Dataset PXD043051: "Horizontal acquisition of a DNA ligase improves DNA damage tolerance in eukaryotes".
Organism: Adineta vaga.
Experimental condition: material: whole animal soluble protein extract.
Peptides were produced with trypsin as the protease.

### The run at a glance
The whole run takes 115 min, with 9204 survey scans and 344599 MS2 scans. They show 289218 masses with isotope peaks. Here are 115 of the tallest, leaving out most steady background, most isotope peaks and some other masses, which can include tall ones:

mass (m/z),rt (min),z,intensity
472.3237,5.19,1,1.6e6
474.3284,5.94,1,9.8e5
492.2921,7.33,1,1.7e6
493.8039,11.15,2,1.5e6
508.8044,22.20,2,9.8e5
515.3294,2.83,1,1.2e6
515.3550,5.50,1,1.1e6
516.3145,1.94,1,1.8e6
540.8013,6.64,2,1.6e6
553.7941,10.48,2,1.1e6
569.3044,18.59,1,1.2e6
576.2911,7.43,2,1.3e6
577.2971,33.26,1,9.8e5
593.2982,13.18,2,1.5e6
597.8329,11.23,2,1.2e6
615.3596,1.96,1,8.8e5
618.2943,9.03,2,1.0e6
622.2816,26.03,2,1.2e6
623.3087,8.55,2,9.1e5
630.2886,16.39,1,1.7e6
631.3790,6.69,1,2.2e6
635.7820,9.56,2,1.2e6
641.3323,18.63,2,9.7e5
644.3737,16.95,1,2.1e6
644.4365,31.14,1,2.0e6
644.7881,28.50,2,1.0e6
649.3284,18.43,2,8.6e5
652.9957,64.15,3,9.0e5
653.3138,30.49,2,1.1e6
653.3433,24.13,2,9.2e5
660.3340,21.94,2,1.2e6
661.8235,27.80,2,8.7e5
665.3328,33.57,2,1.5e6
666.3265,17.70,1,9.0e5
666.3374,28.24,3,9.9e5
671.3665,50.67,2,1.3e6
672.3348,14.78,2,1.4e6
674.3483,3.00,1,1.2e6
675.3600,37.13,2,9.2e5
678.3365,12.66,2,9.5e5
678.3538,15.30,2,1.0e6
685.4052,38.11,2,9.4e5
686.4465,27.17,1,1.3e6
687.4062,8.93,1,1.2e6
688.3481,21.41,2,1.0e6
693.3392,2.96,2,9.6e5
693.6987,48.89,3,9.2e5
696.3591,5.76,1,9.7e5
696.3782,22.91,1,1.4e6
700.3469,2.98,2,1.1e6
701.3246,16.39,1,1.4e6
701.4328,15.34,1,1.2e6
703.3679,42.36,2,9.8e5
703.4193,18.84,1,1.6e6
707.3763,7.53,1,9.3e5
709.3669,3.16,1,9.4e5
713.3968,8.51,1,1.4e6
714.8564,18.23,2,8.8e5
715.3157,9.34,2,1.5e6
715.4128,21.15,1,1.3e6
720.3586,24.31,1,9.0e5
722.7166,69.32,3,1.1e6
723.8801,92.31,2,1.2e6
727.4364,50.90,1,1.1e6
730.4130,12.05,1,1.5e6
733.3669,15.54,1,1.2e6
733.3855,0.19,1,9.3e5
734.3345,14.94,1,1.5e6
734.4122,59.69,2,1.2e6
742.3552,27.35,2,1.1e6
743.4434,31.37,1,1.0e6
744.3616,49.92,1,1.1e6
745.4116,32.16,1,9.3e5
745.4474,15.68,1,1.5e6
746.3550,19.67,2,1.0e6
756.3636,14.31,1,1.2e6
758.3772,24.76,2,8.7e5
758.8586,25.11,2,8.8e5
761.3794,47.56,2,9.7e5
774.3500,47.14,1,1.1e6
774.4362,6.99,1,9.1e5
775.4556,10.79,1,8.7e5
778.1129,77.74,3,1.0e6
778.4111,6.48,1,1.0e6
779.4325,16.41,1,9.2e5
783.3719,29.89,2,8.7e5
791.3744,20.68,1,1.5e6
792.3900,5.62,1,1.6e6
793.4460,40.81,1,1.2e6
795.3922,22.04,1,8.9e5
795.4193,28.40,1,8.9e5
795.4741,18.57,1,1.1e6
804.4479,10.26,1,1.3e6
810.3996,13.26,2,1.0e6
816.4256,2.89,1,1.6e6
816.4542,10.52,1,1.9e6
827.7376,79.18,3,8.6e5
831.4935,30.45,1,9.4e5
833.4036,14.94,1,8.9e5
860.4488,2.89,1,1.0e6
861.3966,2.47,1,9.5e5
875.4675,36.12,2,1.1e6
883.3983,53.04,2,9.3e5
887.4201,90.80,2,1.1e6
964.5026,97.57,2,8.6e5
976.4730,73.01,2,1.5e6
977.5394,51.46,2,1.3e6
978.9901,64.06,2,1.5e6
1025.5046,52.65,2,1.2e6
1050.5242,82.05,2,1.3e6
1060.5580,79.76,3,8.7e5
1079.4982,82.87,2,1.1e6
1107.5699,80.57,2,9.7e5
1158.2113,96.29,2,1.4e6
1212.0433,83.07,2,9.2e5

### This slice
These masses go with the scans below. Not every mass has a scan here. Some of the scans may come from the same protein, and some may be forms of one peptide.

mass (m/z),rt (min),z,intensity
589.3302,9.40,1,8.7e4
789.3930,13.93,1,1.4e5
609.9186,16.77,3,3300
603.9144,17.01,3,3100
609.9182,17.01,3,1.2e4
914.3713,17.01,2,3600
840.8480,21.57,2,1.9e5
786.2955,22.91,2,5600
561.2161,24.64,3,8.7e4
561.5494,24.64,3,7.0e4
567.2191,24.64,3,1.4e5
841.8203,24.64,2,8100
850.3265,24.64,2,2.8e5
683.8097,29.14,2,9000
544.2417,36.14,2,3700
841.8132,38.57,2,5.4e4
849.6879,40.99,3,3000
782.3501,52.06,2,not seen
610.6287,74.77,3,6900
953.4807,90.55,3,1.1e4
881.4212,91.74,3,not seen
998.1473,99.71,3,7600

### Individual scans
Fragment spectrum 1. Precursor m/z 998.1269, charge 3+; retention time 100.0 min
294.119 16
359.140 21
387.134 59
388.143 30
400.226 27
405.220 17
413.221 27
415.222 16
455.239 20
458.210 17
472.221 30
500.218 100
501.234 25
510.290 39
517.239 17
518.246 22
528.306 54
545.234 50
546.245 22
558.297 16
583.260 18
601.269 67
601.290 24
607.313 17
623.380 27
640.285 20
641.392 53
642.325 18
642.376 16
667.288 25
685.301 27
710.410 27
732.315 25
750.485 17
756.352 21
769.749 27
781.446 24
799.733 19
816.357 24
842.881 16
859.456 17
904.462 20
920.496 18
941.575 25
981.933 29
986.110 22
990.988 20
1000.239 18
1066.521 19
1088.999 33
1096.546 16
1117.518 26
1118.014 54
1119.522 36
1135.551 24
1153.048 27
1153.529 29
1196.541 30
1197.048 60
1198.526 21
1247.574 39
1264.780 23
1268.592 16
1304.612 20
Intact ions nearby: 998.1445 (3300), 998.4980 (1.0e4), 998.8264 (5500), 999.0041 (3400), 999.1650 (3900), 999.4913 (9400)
Possible identities:
  C[+39.9949]GSVITSAGITFAGASYHAAC[+57.0215]FLC[+57.0215]VTC[+57.0215]K (prob. 0.35)
From: LIM zinc-binding domain-containing protein (IZO911_LOCUS33850, A0A818LYD8, Adineta steineri), if the peptide is right
Explained peaks: 359.140 -> a4; 387.134 -> b4; 472.221 -> a5; 500.218 -> b5; 583.260 -> b6-H2O; 601.269 -> b6; 667.288 -> y5; 816.357 -> b9; 981.933 -> y17^2; 1088.999 -> y19^2; 1117.518 -> y20^2; 1118.014 -> y20^2 isotope; 1153.048 -> y21^2; 1196.541 -> y22^2; 1197.048 -> y22^2 isotope

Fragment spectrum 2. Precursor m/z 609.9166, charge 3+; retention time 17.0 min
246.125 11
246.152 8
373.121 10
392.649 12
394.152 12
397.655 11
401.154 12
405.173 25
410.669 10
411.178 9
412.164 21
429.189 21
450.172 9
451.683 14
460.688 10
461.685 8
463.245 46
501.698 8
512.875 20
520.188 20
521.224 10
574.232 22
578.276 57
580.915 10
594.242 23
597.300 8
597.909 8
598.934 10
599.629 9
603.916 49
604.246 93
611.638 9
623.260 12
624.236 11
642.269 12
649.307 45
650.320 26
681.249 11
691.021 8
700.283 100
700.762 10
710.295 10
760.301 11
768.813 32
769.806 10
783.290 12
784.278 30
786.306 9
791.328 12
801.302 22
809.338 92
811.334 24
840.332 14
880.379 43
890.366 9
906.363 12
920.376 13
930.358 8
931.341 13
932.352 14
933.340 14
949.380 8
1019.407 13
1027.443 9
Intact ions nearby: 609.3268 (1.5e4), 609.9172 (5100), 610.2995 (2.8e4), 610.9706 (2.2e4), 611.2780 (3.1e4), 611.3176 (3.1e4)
Possible identities:
  QYHPDC[+57.0215]FAC[+57.0215]ADC[+57.0215]RK (prob. 0.99)
From: LIM zinc-binding domain-containing protein (IZO911_LOCUS33850, A0A818LYD8, Adineta steineri)
Explained peaks: 373.121 -> internal-PDC[+57.0215]; 401.154 -> b6^2; 405.173 -> y6^2; 411.178 -> b3-H2O; 412.164 -> b3-NH3; 429.189 -> b3; 463.245 -> y3; 501.698 -> b8-NH3^2; 512.875 -> y12^3; 520.188 -> internal-PDC[+57.0215]F; 578.276 -> y4; 594.242 -> y9^2; 603.916 -> prec-H2O^3; 604.246 -> prec-NH3^3; 623.260 -> b5-H2O; 624.236 -> b5-NH3; 649.307 -> y5; 700.283 -> y11^2; 760.301 -> y12-NH3^2; 768.813 -> y12^2; 783.290 -> b6-H2O; 784.278 -> b6-NH3; 791.328 -> y6-H2O; 801.302 -> b6; 809.338 -> y6; 880.379 -> y7; 930.358 -> b7-H2O; 931.341 -> b7-NH3; 932.352 -> b7-NH3 isotope; 1019.407 -> b8; 1027.443 -> y8

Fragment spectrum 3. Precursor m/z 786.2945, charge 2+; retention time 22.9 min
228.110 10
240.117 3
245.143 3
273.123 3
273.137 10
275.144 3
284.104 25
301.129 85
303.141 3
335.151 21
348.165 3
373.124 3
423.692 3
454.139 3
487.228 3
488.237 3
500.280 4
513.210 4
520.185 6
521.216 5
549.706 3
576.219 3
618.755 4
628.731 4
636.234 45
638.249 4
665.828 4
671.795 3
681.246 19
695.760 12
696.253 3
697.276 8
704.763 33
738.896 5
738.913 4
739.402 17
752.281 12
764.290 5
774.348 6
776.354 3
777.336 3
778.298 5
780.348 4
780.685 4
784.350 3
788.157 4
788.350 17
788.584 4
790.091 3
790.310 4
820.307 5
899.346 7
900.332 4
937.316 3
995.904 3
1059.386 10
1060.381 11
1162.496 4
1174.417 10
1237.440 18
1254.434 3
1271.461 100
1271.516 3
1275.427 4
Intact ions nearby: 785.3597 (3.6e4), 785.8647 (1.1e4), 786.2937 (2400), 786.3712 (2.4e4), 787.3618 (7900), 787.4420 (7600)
Possible identities:
  YHPDC[+57.0215]FAC[+57.0215]ADC[+57.0215]R (prob. 0.99)
From: LIM zinc-binding domain-containing protein (IZO911_LOCUS33850, A0A818LYD8, Adineta steineri)
Explained peaks: 273.137 -> a2; 301.129 -> b2; 335.151 -> y2; 513.210 -> b4; 520.185 -> internal-PDC[+57.0215]F; 521.216 -> y4; 636.234 -> y10^2; 681.246 -> y5; 695.760 -> y11-H2O^2; 696.253 -> y11-NH3^2; 704.763 -> y11^2; 752.281 -> y6; 820.307 -> b6; 899.346 -> y7; 1059.386 -> y8; 1060.381 -> y8 isotope; 1174.417 -> y9; 1237.440 -> b10; 1254.434 -> y10-NH3; 1271.461 -> y10

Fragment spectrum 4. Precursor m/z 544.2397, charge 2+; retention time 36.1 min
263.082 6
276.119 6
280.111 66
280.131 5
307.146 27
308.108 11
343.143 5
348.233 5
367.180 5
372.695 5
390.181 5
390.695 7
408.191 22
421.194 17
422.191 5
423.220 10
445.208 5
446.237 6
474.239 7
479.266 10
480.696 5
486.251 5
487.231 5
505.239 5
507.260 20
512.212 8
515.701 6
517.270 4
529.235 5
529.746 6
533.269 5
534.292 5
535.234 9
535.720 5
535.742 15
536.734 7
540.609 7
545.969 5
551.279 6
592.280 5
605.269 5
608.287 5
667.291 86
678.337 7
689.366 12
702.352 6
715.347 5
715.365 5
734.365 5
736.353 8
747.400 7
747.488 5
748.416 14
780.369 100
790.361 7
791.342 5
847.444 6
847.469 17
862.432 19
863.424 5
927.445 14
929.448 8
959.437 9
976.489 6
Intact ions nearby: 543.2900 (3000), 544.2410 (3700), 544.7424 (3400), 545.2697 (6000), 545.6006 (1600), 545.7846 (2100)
Possible identities:
  C[+57.0215]FLC[+57.0215]VTC[+57.0215]K (prob. 0.99)
From: LIM zinc-binding domain-containing protein (IZO911_LOCUS33850, A0A818LYD8, Adineta steineri)
Explained peaks: 280.111 -> a2; 307.146 -> y2; 308.108 -> b2; 390.181 -> y3-H2O; 390.695 -> y6^2; 408.191 -> y3; 421.194 -> b3; 474.239 -> internal-LC[+57.0215]VT; 507.260 -> y4; 535.234 -> prec-H2O^2; 535.720 -> prec-NH3^2; 667.291 -> y5; 780.369 -> y6; 927.445 -> y7

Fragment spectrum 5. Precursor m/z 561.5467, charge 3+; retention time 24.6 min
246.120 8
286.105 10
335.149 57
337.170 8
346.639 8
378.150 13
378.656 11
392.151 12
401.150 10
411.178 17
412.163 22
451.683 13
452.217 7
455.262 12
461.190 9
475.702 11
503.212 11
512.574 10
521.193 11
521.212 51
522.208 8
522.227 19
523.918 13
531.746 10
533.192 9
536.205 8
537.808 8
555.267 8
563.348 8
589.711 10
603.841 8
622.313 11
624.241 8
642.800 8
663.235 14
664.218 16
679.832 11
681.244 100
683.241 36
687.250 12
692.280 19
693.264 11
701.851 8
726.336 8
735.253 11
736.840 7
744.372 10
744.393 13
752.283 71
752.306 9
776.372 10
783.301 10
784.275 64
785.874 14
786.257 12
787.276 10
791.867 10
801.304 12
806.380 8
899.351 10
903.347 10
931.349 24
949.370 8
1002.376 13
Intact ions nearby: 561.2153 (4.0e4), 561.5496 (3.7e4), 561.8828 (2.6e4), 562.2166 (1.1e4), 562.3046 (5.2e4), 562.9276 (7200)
Relative to scan 3, this peptide measures about 111.04 Da heavier. The peaks in common include that scan's y2, y4, y5, y6 and y7. Shifted by that mass: scan 3's b2 to 412.163 (b3 here), b4 to 624.241 (b5 here), b6 to 931.349 (b7 here).
Possible identities:
  [-17.0265]-QYHPDC[+57.0215]FAC[+57.0215]ADC[+57.0215]R (prob. 0.99)
From: LIM zinc-binding domain-containing protein (IZO911_LOCUS33850, A0A818LYD8, Adineta steineri)
Explained peaks: 335.149 -> y2; 412.163 -> b3; 521.193 -> y8-H2O^2; 521.212 -> y4; 624.241 -> b5; 663.235 -> y5-H2O; 664.218 -> y5-NH3; 681.244 -> y5; 735.253 -> y6-NH3; 752.283 -> y6; 784.275 -> b6; 899.351 -> y7; 903.347 -> a7; 931.349 -> b7; 1002.376 -> b8

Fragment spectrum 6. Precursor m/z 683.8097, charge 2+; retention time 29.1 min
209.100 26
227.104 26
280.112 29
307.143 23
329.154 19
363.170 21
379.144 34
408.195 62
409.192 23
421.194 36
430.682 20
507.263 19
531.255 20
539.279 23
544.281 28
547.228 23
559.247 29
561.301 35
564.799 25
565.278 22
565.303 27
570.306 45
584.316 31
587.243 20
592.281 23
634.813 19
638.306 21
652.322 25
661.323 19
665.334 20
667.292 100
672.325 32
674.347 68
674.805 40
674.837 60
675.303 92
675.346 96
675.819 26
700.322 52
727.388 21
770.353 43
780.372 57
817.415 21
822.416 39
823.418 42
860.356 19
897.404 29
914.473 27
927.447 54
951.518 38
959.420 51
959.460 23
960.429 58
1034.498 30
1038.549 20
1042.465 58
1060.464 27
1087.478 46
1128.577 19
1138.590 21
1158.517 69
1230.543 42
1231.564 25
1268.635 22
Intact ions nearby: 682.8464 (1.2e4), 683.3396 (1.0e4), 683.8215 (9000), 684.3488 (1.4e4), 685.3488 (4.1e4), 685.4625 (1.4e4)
Compared with scan 4, the neutral mass is about 279.14 Da heavier. The peaks in common include scan 4's y2, y3, y4, y5, y6 and y7. Shifted by that mass: scan 4's b2 to 587.243 (b5 here), b3 to 700.322 (b6 here).
Possible identities:
  HAAC[+57.0215]FLC[+57.0215]VTC[+57.0215]K (prob. 0.99)
From: LIM zinc-binding domain-containing protein (IZO911_LOCUS33850, A0A818LYD8, Adineta steineri)
Explained peaks: 209.100 -> b2; 307.143 -> y2; 379.144 -> internal-AC[+57.0215]F; 408.195 -> y3; 421.194 -> internal-C[+57.0215]FL; 430.682 -> b7^2; 507.263 -> y4; 559.247 -> a5; 587.243 -> b5; 667.292 -> y5; 672.325 -> a6; 674.805 -> prec-H2O^2; 675.303 -> prec-NH3^2; 700.322 -> b6; 780.372 -> y6; 860.356 -> b7; 927.447 -> y7; 959.420 -> b8; 960.429 -> b8 isotope; 1042.465 -> b9-H2O; 1060.464 -> b9; 1087.478 -> y8; 1158.517 -> y9

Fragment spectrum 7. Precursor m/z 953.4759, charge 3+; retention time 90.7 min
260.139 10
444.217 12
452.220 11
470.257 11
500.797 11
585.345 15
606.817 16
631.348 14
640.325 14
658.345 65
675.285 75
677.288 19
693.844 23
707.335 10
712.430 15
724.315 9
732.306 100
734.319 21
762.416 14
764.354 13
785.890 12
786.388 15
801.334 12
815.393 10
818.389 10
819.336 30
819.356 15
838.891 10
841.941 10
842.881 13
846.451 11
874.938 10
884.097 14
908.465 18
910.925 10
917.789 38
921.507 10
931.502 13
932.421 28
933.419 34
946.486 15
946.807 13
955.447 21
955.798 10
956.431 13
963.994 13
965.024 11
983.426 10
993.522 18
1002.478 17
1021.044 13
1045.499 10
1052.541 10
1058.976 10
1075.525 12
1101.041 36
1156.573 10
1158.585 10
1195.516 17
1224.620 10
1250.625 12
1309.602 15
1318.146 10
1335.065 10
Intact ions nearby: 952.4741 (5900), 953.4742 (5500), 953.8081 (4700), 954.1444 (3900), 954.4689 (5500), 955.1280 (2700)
Possible identities:
  VQESTLPNIETPYPMLILSGPEGC[+57.0215]GR (prob. 0.90)
From: Guanylate kinase-like domain-containing protein (XAT740_LOCUS53613, A0A816E4H1, Adineta ricciae)
Explained peaks: 640.325 -> b6-H2O; 658.345 -> b6; 675.285 -> y6; 693.844 -> y13^2; 732.306 -> y7; 801.334 -> y8-H2O; 815.393 -> y15-NH3^2; 819.336 -> y8; 932.421 -> y9; 1045.499 -> y10; 1101.041 -> y20^2; 1158.585 -> y11

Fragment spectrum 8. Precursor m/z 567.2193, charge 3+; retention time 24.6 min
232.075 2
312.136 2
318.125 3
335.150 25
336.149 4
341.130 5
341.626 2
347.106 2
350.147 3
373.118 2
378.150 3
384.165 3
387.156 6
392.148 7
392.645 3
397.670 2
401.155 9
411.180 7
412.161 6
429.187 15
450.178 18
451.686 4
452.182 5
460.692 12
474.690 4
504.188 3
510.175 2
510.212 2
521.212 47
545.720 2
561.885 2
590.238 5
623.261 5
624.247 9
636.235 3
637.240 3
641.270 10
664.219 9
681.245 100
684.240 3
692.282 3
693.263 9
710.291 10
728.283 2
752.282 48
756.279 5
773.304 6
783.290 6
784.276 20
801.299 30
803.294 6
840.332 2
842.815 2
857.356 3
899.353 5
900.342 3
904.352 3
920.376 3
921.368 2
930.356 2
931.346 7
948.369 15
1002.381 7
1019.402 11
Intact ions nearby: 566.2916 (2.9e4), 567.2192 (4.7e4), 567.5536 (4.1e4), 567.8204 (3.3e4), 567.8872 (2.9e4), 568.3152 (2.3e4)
Against scan 5, the neutral mass is about 17.02 Da heavier. Recurring here: scan 5's y2, y4, y5, y6 and y7. Shifted by that mass: scan 5's b3 to 429.187, b5 to 641.270, b6 to 801.299, b7 to 948.369, b8 to 1019.402.
Possible identities:
  QYHPDC[+57.0215]FAC[+57.0215]ADC[+57.0215]R (prob. 0.99)
From: LIM zinc-binding domain-containing protein (IZO911_LOCUS33850, A0A818LYD8, Adineta steineri)
Explained peaks: 232.075 -> internal-AC[+57.0215]; 312.136 -> b5-H2O^2; 318.125 -> y2-NH3; 335.150 -> y2; 341.130 -> y5^2; 347.106 -> internal-C[+57.0215]AD; 350.147 -> internal-HPD; 373.118 -> internal-PDC[+57.0215]; 392.148 -> b6-H2O^2; 392.645 -> b6-NH3^2; 401.155 -> b6^2; 411.180 -> b3-H2O; 412.161 -> b3-NH3; 429.187 -> b3; 450.178 -> y3; 474.690 -> b7^2; 504.188 -> y4-NH3; 510.175 -> internal-HPDC[+57.0215]; 510.212 -> b8^2; 521.212 -> y4; 623.261 -> b5-H2O; 624.247 -> b5-NH3; 636.235 -> y10^2; 641.270 -> b5; 664.219 -> y5-NH3; 681.245 -> y5; 752.282 -> y6; 773.304 -> a6; 783.290 -> b6-H2O; 784.276 -> b6-NH3; 801.299 -> b6; 899.353 -> y7; 920.376 -> a7; 930.356 -> b7-H2O; 931.346 -> b7-NH3; 948.369 -> b7; 1002.381 -> b8-NH3; 1019.402 -> b8

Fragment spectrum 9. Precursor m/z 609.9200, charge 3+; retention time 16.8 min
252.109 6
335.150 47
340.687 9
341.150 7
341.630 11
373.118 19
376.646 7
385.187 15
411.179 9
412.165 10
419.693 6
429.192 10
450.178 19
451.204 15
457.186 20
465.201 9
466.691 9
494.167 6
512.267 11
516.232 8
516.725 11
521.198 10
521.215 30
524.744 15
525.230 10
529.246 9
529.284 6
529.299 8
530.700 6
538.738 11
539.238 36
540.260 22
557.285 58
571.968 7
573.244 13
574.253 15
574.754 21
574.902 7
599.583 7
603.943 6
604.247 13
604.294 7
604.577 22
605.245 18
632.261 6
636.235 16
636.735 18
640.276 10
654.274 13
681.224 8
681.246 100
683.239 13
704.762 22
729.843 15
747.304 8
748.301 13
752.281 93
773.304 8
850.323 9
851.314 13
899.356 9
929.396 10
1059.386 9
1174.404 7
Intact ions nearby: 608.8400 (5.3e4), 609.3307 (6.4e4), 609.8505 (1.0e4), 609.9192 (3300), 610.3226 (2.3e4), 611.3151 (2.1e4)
Against scan 8, the neutral mass is about 128.10 Da heavier. The peaks in common include scan 8's y2, y3, y4, y5, y6, y7 and y10^2. Shifted by that mass, divided by the ion's charge: that scan's b3 to 557.285 (b4 here), b6 to 929.396 (b7 here), b6^2 to 465.201 (b7^2 here), b7^2 to 538.738 (b8^2 here), b8^2 to 574.253 (b9^2 here).
Possible identities:
  KQYHPDC[+57.0215]FAC[+57.0215]ADC[+57.0215]R (prob. 0.99)
From: LIM zinc-binding domain-containing protein (IZO911_LOCUS33850, A0A818LYD8, Adineta steineri)
Explained peaks: 252.109 -> y4-H2O^2; 335.150 -> y2; 373.118 -> internal-PDC[+57.0215]; 376.646 -> y6^2; 385.187 -> b6^2; 429.192 -> internal-QYH; 450.178 -> y3; 465.201 -> b7^2; 521.198 -> y8-H2O^2; 521.215 -> y4; 538.738 -> b8^2; 540.260 -> b4-NH3; 557.285 -> b4; 574.253 -> b9^2; 574.754 -> b9^2 isotope; 604.247 -> prec-NH3^3; 604.577 -> prec-NH3^3 isotope; 636.235 -> y10^2; 636.735 -> y10^2 isotope; 654.274 -> b10^2; 681.246 -> y5; 704.762 -> y11^2; 747.304 -> b12^2; 752.281 -> y6; 850.323 -> y13^2; 899.356 -> y7; 929.396 -> b7; 1059.386 -> y8; 1174.404 -> y9

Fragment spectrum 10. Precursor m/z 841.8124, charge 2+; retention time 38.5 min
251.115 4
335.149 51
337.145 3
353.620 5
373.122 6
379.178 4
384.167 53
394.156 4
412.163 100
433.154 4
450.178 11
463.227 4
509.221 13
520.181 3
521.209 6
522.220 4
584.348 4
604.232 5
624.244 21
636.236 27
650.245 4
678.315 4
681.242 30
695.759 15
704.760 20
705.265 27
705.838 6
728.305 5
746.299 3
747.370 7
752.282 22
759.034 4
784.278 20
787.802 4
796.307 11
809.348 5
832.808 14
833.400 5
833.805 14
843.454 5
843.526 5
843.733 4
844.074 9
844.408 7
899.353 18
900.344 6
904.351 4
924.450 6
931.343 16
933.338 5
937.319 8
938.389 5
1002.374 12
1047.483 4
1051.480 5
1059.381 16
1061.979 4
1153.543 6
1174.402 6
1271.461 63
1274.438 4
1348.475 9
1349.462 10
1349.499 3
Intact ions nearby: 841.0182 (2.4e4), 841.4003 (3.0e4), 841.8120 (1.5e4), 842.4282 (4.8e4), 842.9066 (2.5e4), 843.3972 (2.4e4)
The same neutral mass as scan 5, at another charge, but 14 min later. Recurring here: that scan's b6, b7, b8, y2, y4, y5, y6 and y7.
Possible identities:
  [-17.0265]-QYHPDC[+57.0215]FAC[+57.0215]ADC[+57.0215]R (prob. 0.99)
From: LIM zinc-binding domain-containing protein (IZO911_LOCUS33850, A0A818LYD8, Adineta steineri)
Explained peaks: 335.149 -> y2; 384.167 -> a3; 394.156 -> b3-H2O; 412.163 -> b3; 433.154 -> y3-NH3; 450.178 -> y3; 509.221 -> b4; 521.209 -> y4; 624.244 -> b5; 636.236 -> y10^2; 681.242 -> y5; 695.759 -> y11-H2O^2; 704.760 -> y11^2; 705.265 -> y11^2 isotope; 752.282 -> y6; 784.278 -> b6; 832.808 -> prec-H2O^2; 899.353 -> y7; 931.343 -> b7; 1002.374 -> b8; 1059.381 -> y8; 1174.402 -> y9; 1271.461 -> y10; 1348.475 -> b11

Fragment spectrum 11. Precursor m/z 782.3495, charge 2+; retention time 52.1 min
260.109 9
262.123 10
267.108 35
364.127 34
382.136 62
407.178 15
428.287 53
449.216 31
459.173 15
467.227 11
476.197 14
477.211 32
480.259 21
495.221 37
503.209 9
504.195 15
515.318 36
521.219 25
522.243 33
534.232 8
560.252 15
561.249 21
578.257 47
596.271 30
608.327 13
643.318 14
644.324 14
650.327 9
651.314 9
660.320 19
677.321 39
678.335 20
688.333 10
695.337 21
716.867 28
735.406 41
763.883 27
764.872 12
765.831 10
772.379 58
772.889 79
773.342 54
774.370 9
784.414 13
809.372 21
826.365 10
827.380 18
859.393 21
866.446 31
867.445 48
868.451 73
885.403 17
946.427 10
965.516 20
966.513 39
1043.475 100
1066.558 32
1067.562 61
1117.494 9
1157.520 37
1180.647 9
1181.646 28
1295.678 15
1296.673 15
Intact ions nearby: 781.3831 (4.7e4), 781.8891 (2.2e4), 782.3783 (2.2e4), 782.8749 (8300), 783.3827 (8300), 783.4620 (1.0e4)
Possible identities:
  QMFNPSSEYFASR (prob. 0.99)
From: Guanylate kinase-like domain-containing protein (XAT740_LOCUS53613, A0A816E4H1, Adineta ricciae)
Explained peaks: 260.109 -> b2; 407.178 -> b3; 480.259 -> y4; 503.209 -> b4-H2O; 504.195 -> b4-NH3; 521.219 -> b4; 522.243 -> y9^2; 643.318 -> y5; 773.342 -> prec-H2O^2; 859.393 -> y7; 946.427 -> y8; 1043.475 -> y9; 1157.520 -> y10
Likely interfering peptide: EHDITVMGYSPLAK [z=2] - 267.108 -> b2; 382.136 -> b3; 428.287 -> y4; 495.221 -> b4; 515.318 -> y5; 596.271 -> b5; 695.337 -> b6; 735.406 -> y7; 866.446 -> y8; 965.516 -> y9; 1066.558 -> y10

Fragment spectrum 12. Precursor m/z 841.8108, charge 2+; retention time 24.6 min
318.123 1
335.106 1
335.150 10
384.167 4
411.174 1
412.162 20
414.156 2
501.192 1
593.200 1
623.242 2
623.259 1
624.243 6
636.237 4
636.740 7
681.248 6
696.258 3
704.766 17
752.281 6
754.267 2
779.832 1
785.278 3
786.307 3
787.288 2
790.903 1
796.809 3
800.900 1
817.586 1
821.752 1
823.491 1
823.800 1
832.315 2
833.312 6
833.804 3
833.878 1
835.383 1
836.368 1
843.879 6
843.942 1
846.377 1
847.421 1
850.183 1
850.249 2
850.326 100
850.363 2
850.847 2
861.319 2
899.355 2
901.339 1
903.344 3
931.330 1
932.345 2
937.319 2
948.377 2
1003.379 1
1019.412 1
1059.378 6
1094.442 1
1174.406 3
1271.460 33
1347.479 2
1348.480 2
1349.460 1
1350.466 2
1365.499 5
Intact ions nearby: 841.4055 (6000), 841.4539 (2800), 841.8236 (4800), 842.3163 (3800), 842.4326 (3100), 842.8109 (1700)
Same precursor as scan 10, but 14 min earlier. Recurring here: scan 10's y5, y6, y7, y8, y9, y10, y10^2 and y11^2.
Possible identities:
  [-17.0265]-QYHPDC[+57.0215]FAC[+57.0215]ADC[+57.0215]R (prob. 0.99)
From: LIM zinc-binding domain-containing protein (IZO911_LOCUS33850, A0A818LYD8, Adineta steineri)
Explained peaks: 318.123 -> y2-NH3; 335.150 -> y2; 384.167 -> a3; 412.162 -> b3; 624.243 -> b5; 636.237 -> y10^2; 681.248 -> y5; 696.258 -> y11-NH3^2; 704.766 -> y11^2; 752.281 -> y6; 786.307 -> y12^2; 833.312 -> prec-NH3^2; 899.355 -> y7; 903.344 -> a7; 931.330 -> b7; 1059.378 -> y8; 1174.406 -> y9; 1271.460 -> y10; 1348.480 -> b11

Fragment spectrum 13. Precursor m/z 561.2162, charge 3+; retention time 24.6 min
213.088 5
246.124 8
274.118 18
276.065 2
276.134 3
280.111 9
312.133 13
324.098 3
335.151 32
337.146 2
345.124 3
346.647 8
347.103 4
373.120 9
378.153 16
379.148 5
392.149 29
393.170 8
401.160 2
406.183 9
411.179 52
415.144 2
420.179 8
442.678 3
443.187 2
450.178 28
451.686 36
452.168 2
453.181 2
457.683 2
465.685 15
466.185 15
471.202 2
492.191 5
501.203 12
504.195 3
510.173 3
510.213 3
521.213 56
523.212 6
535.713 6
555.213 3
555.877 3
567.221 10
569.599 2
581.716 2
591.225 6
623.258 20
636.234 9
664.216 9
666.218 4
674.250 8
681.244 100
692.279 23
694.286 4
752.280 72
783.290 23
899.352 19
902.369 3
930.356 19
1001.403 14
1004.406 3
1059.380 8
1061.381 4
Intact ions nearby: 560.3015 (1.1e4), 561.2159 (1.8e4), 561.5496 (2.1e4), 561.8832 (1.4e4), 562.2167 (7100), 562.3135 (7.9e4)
Possible identities: none found

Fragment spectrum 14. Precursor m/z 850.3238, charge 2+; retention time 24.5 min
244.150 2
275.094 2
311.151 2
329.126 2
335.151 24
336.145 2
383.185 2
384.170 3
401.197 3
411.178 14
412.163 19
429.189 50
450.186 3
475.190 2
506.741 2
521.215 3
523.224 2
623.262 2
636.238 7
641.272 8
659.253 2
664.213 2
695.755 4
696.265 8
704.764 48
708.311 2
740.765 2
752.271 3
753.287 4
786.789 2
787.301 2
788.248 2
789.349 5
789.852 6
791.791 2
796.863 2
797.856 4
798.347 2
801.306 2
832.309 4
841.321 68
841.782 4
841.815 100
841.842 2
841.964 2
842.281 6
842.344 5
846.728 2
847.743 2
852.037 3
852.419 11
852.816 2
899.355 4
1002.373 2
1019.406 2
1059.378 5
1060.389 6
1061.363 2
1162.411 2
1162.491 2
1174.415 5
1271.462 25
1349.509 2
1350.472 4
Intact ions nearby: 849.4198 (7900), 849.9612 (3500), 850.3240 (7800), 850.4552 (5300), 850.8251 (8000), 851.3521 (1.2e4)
The same neutral mass as scan 8, in a different charge state and at about the same time. Shared peaks include scan 8's b5, b6, b8, y2, y4, y6, y7 and y10^2.
Possible identities:
  QYHPDC[+57.0215]FAC[+57.0215]ADC[+57.0215]R (prob. 0.99)
From: LIM zinc-binding domain-containing protein (IZO911_LOCUS33850, A0A818LYD8, Adineta steineri)
Explained peaks: 335.151 -> y2; 401.197 -> a3; 411.178 -> b3-H2O; 412.163 -> b3-NH3; 429.189 -> b3; 450.186 -> y7^2; 521.215 -> y4; 623.262 -> b5-H2O; 636.238 -> y10^2; 641.272 -> b5; 664.213 -> y5-NH3; 695.755 -> y11-H2O^2; 704.764 -> y11^2; 752.271 -> y6; 801.306 -> b6; 841.321 -> prec-H2O^2; 841.815 -> prec-NH3^2; 899.355 -> y7; 1002.373 -> b8-NH3; 1019.406 -> b8; 1059.378 -> y8; 1060.389 -> y8 isotope; 1162.411 -> b9-NH3; 1174.415 -> y9; 1271.462 -> y10

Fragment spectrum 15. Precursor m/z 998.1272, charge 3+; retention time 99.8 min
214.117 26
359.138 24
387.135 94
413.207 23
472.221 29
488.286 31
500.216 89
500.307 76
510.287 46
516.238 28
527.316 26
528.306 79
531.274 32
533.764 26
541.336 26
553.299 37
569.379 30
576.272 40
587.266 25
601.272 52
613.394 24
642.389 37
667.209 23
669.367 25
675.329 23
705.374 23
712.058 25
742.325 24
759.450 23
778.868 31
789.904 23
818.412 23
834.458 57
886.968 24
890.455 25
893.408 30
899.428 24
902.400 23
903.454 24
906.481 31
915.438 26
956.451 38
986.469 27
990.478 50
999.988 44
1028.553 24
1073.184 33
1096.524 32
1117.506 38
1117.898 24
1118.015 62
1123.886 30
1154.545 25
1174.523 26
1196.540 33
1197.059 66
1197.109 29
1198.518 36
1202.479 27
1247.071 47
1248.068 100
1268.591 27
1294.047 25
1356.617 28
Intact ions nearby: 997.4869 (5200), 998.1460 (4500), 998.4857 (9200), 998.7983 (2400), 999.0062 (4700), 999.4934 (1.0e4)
Possible identities:
  C[+39.9949]GSVITSAGITFAGASYHAAC[+57.0215]FLC[+57.0215]VTC[+57.0215]K (prob. 0.35)
From: LIM zinc-binding domain-containing protein (IZO911_LOCUS33850, A0A818LYD8, Adineta steineri), if the peptide is right
Explained peaks: 359.138 -> a4; 387.135 -> b4; 472.221 -> a5; 500.216 -> b5; 601.272 -> b6; 1117.506 -> y20^2; 1118.015 -> y20^2 isotope; 1154.545 -> b23-H2O^2; 1196.540 -> y22^2; 1247.071 -> y23^2

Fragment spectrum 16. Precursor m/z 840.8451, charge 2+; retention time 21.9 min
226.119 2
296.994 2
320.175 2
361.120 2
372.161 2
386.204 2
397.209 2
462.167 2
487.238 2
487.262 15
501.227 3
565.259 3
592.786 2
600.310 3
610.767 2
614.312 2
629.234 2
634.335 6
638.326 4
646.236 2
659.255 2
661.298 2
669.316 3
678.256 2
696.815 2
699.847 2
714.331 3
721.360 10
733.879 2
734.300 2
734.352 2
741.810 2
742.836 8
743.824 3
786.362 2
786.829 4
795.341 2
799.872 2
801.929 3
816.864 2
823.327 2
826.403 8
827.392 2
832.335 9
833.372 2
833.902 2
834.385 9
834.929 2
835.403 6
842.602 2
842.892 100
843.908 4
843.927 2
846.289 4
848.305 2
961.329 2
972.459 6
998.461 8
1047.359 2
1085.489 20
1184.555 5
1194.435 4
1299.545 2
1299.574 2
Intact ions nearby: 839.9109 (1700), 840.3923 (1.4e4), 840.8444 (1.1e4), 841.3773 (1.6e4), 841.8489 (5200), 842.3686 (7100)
Possible identities:
  [+42.0106]-SAC[+57.0215]TSC[+57.0215]HNSFPAGSR (prob. 0.99)
From: a variant or close relative of LIM zinc-binding domain-containing protein (IZO911_LOCUS33850, A0A818LYD8, Adineta steineri)
Explained peaks: 226.119 -> internal-PAG; 361.120 -> b3; 462.167 -> b4; 487.262 -> y5; 634.335 -> y6; 646.236 -> b11^2; 721.360 -> y7; 832.335 -> prec-NH3^2; 835.403 -> y8; 846.289 -> b7; 972.459 -> y9; 1047.359 -> b9; 1194.435 -> b10

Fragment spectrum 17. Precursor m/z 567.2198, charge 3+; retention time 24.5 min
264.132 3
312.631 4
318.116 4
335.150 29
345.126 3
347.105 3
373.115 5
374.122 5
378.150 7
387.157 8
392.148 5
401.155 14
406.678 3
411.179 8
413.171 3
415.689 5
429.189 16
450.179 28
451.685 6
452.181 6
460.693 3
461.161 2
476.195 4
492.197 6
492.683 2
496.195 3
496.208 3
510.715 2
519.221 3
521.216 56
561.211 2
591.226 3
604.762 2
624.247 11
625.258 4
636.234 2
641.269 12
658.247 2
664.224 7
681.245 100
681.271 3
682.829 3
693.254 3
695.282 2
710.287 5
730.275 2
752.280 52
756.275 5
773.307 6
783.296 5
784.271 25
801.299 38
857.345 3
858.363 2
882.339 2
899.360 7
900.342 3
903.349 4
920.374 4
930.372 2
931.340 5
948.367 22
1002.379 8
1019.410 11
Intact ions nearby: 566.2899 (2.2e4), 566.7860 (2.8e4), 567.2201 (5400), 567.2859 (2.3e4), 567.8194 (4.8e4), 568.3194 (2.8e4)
The same precursor as scan 8 and at about the same time. Shared peaks include scan 8's b8, y2, y3, y4, y5, y6, y7 and y10^2.
Possible identities:
  QYHPDC[+57.0215]FAC[+57.0215]ADC[+57.0215]R (prob. 0.99)
From: LIM zinc-binding domain-containing protein (IZO911_LOCUS33850, A0A818LYD8, Adineta steineri)
Explained peaks: 264.132 -> a2; 335.150 -> y2; 347.105 -> internal-C[+57.0215]AD; 373.115 -> internal-PDC[+57.0215]; 392.148 -> b6-H2O^2; 401.155 -> b6^2; 411.179 -> b3-H2O; 429.189 -> b3; 450.179 -> y3; 521.216 -> y4; 561.211 -> prec-H2O^3; 591.226 -> internal-PDC[+57.0215]FA; 624.247 -> b5-NH3; 636.234 -> y10^2; 641.269 -> b5; 664.224 -> y5-NH3; 681.245 -> y5; 752.280 -> y6; 773.307 -> a6; 783.296 -> b6-H2O; 784.271 -> b6-NH3; 801.299 -> b6; 899.360 -> y7; 920.374 -> a7; 931.340 -> b7-NH3; 948.367 -> b7; 1002.379 -> b8-NH3; 1019.410 -> b8

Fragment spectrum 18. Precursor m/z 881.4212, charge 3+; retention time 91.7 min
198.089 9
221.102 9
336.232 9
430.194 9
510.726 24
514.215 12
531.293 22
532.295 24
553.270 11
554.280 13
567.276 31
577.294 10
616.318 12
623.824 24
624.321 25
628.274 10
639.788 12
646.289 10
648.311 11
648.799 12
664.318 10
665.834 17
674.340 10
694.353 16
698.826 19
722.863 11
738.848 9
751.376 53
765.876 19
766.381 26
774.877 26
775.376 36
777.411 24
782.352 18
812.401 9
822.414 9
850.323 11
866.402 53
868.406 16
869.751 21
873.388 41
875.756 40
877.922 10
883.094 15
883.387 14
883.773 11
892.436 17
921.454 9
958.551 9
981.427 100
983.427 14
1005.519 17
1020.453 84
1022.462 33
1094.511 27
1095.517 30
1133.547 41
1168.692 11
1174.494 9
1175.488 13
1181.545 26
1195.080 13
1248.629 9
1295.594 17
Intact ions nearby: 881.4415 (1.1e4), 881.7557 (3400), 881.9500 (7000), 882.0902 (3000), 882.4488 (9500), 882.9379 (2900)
Possible identities:
  THPGFFDAFILTNSLDDGYDQLR (prob. 0.99)
From: Guanylate kinase-like domain-containing protein (XAT740_LOCUS53613, A0A816E4H1, Adineta ricciae)
Explained peaks: 221.102 -> b2-H2O; 430.194 -> internal-NSLD; 510.726 -> b9^2; 531.293 -> y4; 567.276 -> b10^2; 623.824 -> b11^2; 624.321 -> b11^2 isotope; 639.788 -> y11-NH3^2; 674.340 -> b12^2; 694.353 -> y5; 698.826 -> y12^2; 751.376 -> y6; 765.876 -> b14-H2O^2; 766.381 -> b14-H2O^2 isotope; 774.877 -> b14^2; 775.376 -> b14^2 isotope; 822.414 -> b15-H2O^2; 866.402 -> y7; 873.388 -> b8; 875.756 -> prec-NH3^3; 981.427 -> y8; 1020.453 -> b9; 1094.511 -> y9; 1095.517 -> y9 isotope; 1133.547 -> b10; 1181.545 -> y10; 1295.594 -> y11

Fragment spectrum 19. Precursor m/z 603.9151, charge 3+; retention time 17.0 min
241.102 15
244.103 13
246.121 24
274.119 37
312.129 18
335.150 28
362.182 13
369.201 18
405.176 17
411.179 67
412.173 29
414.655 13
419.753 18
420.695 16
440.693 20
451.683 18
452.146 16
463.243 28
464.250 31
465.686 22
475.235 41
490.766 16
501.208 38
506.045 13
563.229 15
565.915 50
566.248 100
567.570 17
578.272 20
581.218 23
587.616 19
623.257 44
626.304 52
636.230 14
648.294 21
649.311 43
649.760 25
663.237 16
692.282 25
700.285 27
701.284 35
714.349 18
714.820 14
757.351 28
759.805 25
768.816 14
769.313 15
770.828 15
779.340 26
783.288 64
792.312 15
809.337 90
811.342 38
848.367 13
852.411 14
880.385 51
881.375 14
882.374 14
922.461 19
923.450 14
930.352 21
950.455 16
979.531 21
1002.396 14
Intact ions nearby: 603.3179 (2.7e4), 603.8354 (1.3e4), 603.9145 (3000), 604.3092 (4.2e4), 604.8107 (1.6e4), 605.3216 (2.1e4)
Possible identities: unknown

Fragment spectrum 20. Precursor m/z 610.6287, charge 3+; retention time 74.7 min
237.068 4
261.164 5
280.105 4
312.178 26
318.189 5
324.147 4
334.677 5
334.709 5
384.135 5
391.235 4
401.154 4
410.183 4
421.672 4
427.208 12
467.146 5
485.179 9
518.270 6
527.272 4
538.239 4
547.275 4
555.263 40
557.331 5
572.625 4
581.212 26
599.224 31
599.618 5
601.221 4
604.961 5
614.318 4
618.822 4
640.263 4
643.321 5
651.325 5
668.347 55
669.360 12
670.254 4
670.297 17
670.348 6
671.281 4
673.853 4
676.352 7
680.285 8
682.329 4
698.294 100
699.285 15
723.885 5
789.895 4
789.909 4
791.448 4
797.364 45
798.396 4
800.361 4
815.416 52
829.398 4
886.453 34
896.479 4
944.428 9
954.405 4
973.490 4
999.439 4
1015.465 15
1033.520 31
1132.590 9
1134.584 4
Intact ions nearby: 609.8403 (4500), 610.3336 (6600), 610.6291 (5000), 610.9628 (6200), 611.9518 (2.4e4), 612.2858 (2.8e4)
Possible identities:
  DHMTNVVFAFLQDHR (prob. 0.98)
From: Guanylate kinase-like domain-containing protein (XAT740_LOCUS53613, A0A816E4H1, Adineta ricciae)
Explained peaks: 312.178 -> y2; 334.677 -> y5^2; 384.135 -> b3; 427.208 -> y3; 485.179 -> b4; 538.239 -> y4-NH3; 555.263 -> y4; 581.212 -> b5-H2O; 599.224 -> b5; 651.325 -> y5-NH3; 668.347 -> y5; 670.297 -> a6; 680.285 -> b6-H2O; 698.294 -> b6; 797.364 -> b7; 798.396 -> y6-NH3; 815.416 -> y6; 886.453 -> y7; 944.428 -> b8; 1015.465 -> b9; 1033.520 -> y8; 1132.590 -> y9

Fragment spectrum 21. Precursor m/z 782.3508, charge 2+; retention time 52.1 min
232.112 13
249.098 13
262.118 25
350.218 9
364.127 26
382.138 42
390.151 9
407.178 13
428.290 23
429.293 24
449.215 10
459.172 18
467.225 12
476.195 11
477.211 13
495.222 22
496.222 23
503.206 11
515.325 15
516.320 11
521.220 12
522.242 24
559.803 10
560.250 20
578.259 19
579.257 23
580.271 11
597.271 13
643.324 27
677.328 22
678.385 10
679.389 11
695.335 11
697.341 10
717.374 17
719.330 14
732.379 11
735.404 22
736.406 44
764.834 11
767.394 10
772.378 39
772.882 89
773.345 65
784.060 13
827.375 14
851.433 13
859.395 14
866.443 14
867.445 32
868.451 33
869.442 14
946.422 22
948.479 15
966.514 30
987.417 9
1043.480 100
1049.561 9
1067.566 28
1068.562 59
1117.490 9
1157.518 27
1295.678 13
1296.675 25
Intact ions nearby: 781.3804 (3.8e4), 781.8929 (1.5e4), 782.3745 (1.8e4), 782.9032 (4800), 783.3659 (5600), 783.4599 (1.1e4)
The same precursor as scan 11 and at about the same time. The peaks in common include scan 11's b3, b4, y5, y7, y8, y9, y9^2 and y10.
Possible identities:
  QMFNPSSEYFASR (prob. 0.99)
From: Guanylate kinase-like domain-containing protein (XAT740_LOCUS53613, A0A816E4H1, Adineta ricciae)
Explained peaks: 232.112 -> a2; 390.151 -> b3-NH3; 407.178 -> b3; 503.206 -> b4-H2O; 521.220 -> b4; 522.242 -> y9^2; 579.257 -> y10^2; 643.324 -> y5; 772.378 -> y6; 773.345 -> prec-H2O^2; 859.395 -> y7; 946.422 -> y8; 1043.480 -> y9; 1157.518 -> y10
Likely interfering peptide: EHDITVMGYSPLAK [z=2] - 382.138 -> b3; 428.290 -> y4; 495.222 -> b4; 678.385 -> y6; 695.335 -> b6; 735.404 -> y7; 866.443 -> y8

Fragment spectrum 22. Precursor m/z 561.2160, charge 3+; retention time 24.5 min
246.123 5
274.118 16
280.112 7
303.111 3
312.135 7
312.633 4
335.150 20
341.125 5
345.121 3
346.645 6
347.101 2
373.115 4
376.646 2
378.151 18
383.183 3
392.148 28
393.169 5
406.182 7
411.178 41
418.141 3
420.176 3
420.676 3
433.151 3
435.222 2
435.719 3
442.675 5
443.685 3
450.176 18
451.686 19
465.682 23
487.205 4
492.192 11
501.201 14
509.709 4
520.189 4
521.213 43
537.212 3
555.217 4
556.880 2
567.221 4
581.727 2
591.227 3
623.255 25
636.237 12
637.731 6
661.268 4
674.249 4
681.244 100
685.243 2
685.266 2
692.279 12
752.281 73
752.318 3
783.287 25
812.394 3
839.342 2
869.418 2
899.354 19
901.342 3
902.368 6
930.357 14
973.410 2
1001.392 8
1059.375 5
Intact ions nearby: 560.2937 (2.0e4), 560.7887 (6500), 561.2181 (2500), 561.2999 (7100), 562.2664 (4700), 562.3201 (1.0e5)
Possible identities: unidentified

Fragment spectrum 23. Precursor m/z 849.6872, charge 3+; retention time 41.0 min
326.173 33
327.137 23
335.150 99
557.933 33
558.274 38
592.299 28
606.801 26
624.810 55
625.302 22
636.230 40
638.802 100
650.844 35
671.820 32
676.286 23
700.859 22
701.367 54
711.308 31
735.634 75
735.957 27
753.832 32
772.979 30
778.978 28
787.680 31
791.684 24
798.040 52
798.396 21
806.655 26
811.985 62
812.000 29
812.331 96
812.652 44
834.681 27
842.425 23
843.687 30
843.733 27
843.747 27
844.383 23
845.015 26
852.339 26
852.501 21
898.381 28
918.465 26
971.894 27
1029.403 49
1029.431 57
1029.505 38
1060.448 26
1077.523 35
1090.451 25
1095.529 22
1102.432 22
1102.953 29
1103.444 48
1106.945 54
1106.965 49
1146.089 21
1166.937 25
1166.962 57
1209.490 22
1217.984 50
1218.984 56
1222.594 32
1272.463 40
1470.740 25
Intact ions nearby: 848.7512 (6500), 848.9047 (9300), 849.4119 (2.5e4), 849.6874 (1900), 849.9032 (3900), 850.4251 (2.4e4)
Possible identities:
  ITEFDGK[+57.0215]QYHPDC[+57.0215]FAC[+57.0215]ADC[+57.0215]R (prob. 0.25)
  ITEFDGKQYH[+57.0215]PDC[+57.0215]FAC[+57.0215]ADC[+57.0215]R (prob. 0.10)
The fragments leave the site open.
From: LIM zinc-binding domain-containing protein (IZO911_LOCUS33850, A0A818LYD8, Adineta steineri), if the peptide is right
Explained peaks (first sequence): 326.173 -> b3-H2O; 335.150 -> y2; 636.230 -> y10^2; 638.802 -> b10^2; 843.687 -> prec-H2O^3; 898.381 -> b14^2; 1102.432 -> y17^2; 1106.965 -> b18^2; 1166.962 -> y18^2

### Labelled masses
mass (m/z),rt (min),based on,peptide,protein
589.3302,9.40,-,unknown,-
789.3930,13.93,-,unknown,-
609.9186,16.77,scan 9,KQYHPDC[+57.0215]FAC[+57.0215]ADC[+57.0215]R,LIM zinc-binding domain-containing protein (A0A818LYD8)
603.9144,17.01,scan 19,unknown,-
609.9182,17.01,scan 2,QYHPDC[+57.0215]FAC[+57.0215]ADC[+57.0215]RK,LIM zinc-binding domain-containing protein (A0A818LYD8)
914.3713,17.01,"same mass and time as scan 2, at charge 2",QYHPDC[+57.0215]FAC[+57.0215]ADC[+57.0215]RK,LIM zinc-binding domain-containing protein (A0A818LYD8)
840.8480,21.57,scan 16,[+42.0106]-SAC[+57.0215]TSC[+57.0215]HNSFPAGSR,a variant or close relative of LIM zinc-binding domain-containing protein (A0A818LYD8)
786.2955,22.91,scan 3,YHPDC[+57.0215]FAC[+57.0215]ADC[+57.0215]R,LIM zinc-binding domain-containing protein (A0A818LYD8)
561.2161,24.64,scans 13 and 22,unknown,-
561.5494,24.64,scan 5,[-17.0265]-QYHPDC[+57.0215]FAC[+57.0215]ADC[+57.0215]R,LIM zinc-binding domain-containing protein (A0A818LYD8)
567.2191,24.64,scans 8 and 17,QYHPDC[+57.0215]FAC[+57.0215]ADC[+57.0215]R,LIM zinc-binding domain-containing protein (A0A818LYD8)
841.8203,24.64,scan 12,[-17.0265]-QYHPDC[+57.0215]FAC[+57.0215]ADC[+57.0215]R,LIM zinc-binding domain-containing protein (A0A818LYD8)
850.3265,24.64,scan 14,QYHPDC[+57.0215]FAC[+57.0215]ADC[+57.0215]R,LIM zinc-binding domain-containing protein (A0A818LYD8)
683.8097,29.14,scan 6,HAAC[+57.0215]FLC[+57.0215]VTC[+57.0215]K,LIM zinc-binding domain-containing protein (A0A818LYD8)
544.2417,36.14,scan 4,C[+57.0215]FLC[+57.0215]VTC[+57.0215]K,LIM zinc-binding domain-containing protein (A0A818LYD8)
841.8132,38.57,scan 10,[-17.0265]-QYHPDC[+57.0215]FAC[+57.0215]ADC[+57.0215]R,LIM zinc-binding domain-containing protein (A0A818LYD8)
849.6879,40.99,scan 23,ITEFDGK[+57.0215]QYHPDC[+57.0215]FAC[+57.0215]ADC[+57.0215]R (only a guess),"LIM zinc-binding domain-containing protein (A0A818LYD8), if the peptide is right"
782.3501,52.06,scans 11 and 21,QMFNPSSEYFASR,Guanylate kinase-like domain-containing protein (A0A816E4H1)
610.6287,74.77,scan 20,DHMTNVVFAFLQDHR,Guanylate kinase-like domain-containing protein (A0A816E4H1)
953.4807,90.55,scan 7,VQESTLPNIETPYPMLILSGPEGC[+57.0215]GR,Guanylate kinase-like domain-containing protein (A0A816E4H1)
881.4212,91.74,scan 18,THPGFFDAFILTNSLDDGYDQLR,Guanylate kinase-like domain-containing protein (A0A816E4H1)
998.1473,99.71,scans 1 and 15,C[+39.9949]GSVITSAGITFAGASYHAAC[+57.0215]FLC[+57.0215]VTC[+57.0215]K (only a guess),"LIM zinc-binding domain-containing protein (A0A818LYD8), if the peptide is right"

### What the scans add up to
- Scans 2, 3, 4, 5, 6, 8, 9, 10, 12, 14, 16 and 17: 7 peptides of LIM zinc-binding domain-containing protein (IZO911_LOCUS33850, A0A818LYD8, Adineta steineri) or of its close relatives. Scans 1, 15 and 23 may belong here too.
- Scans 7, 11, 18, 20 and 21: 4 peptides of Guanylate kinase-like domain-containing protein (XAT740_LOCUS53613, A0A816E4H1, Adineta ricciae). These scans cover residues 374-427 and 570-592 of its 785 residues.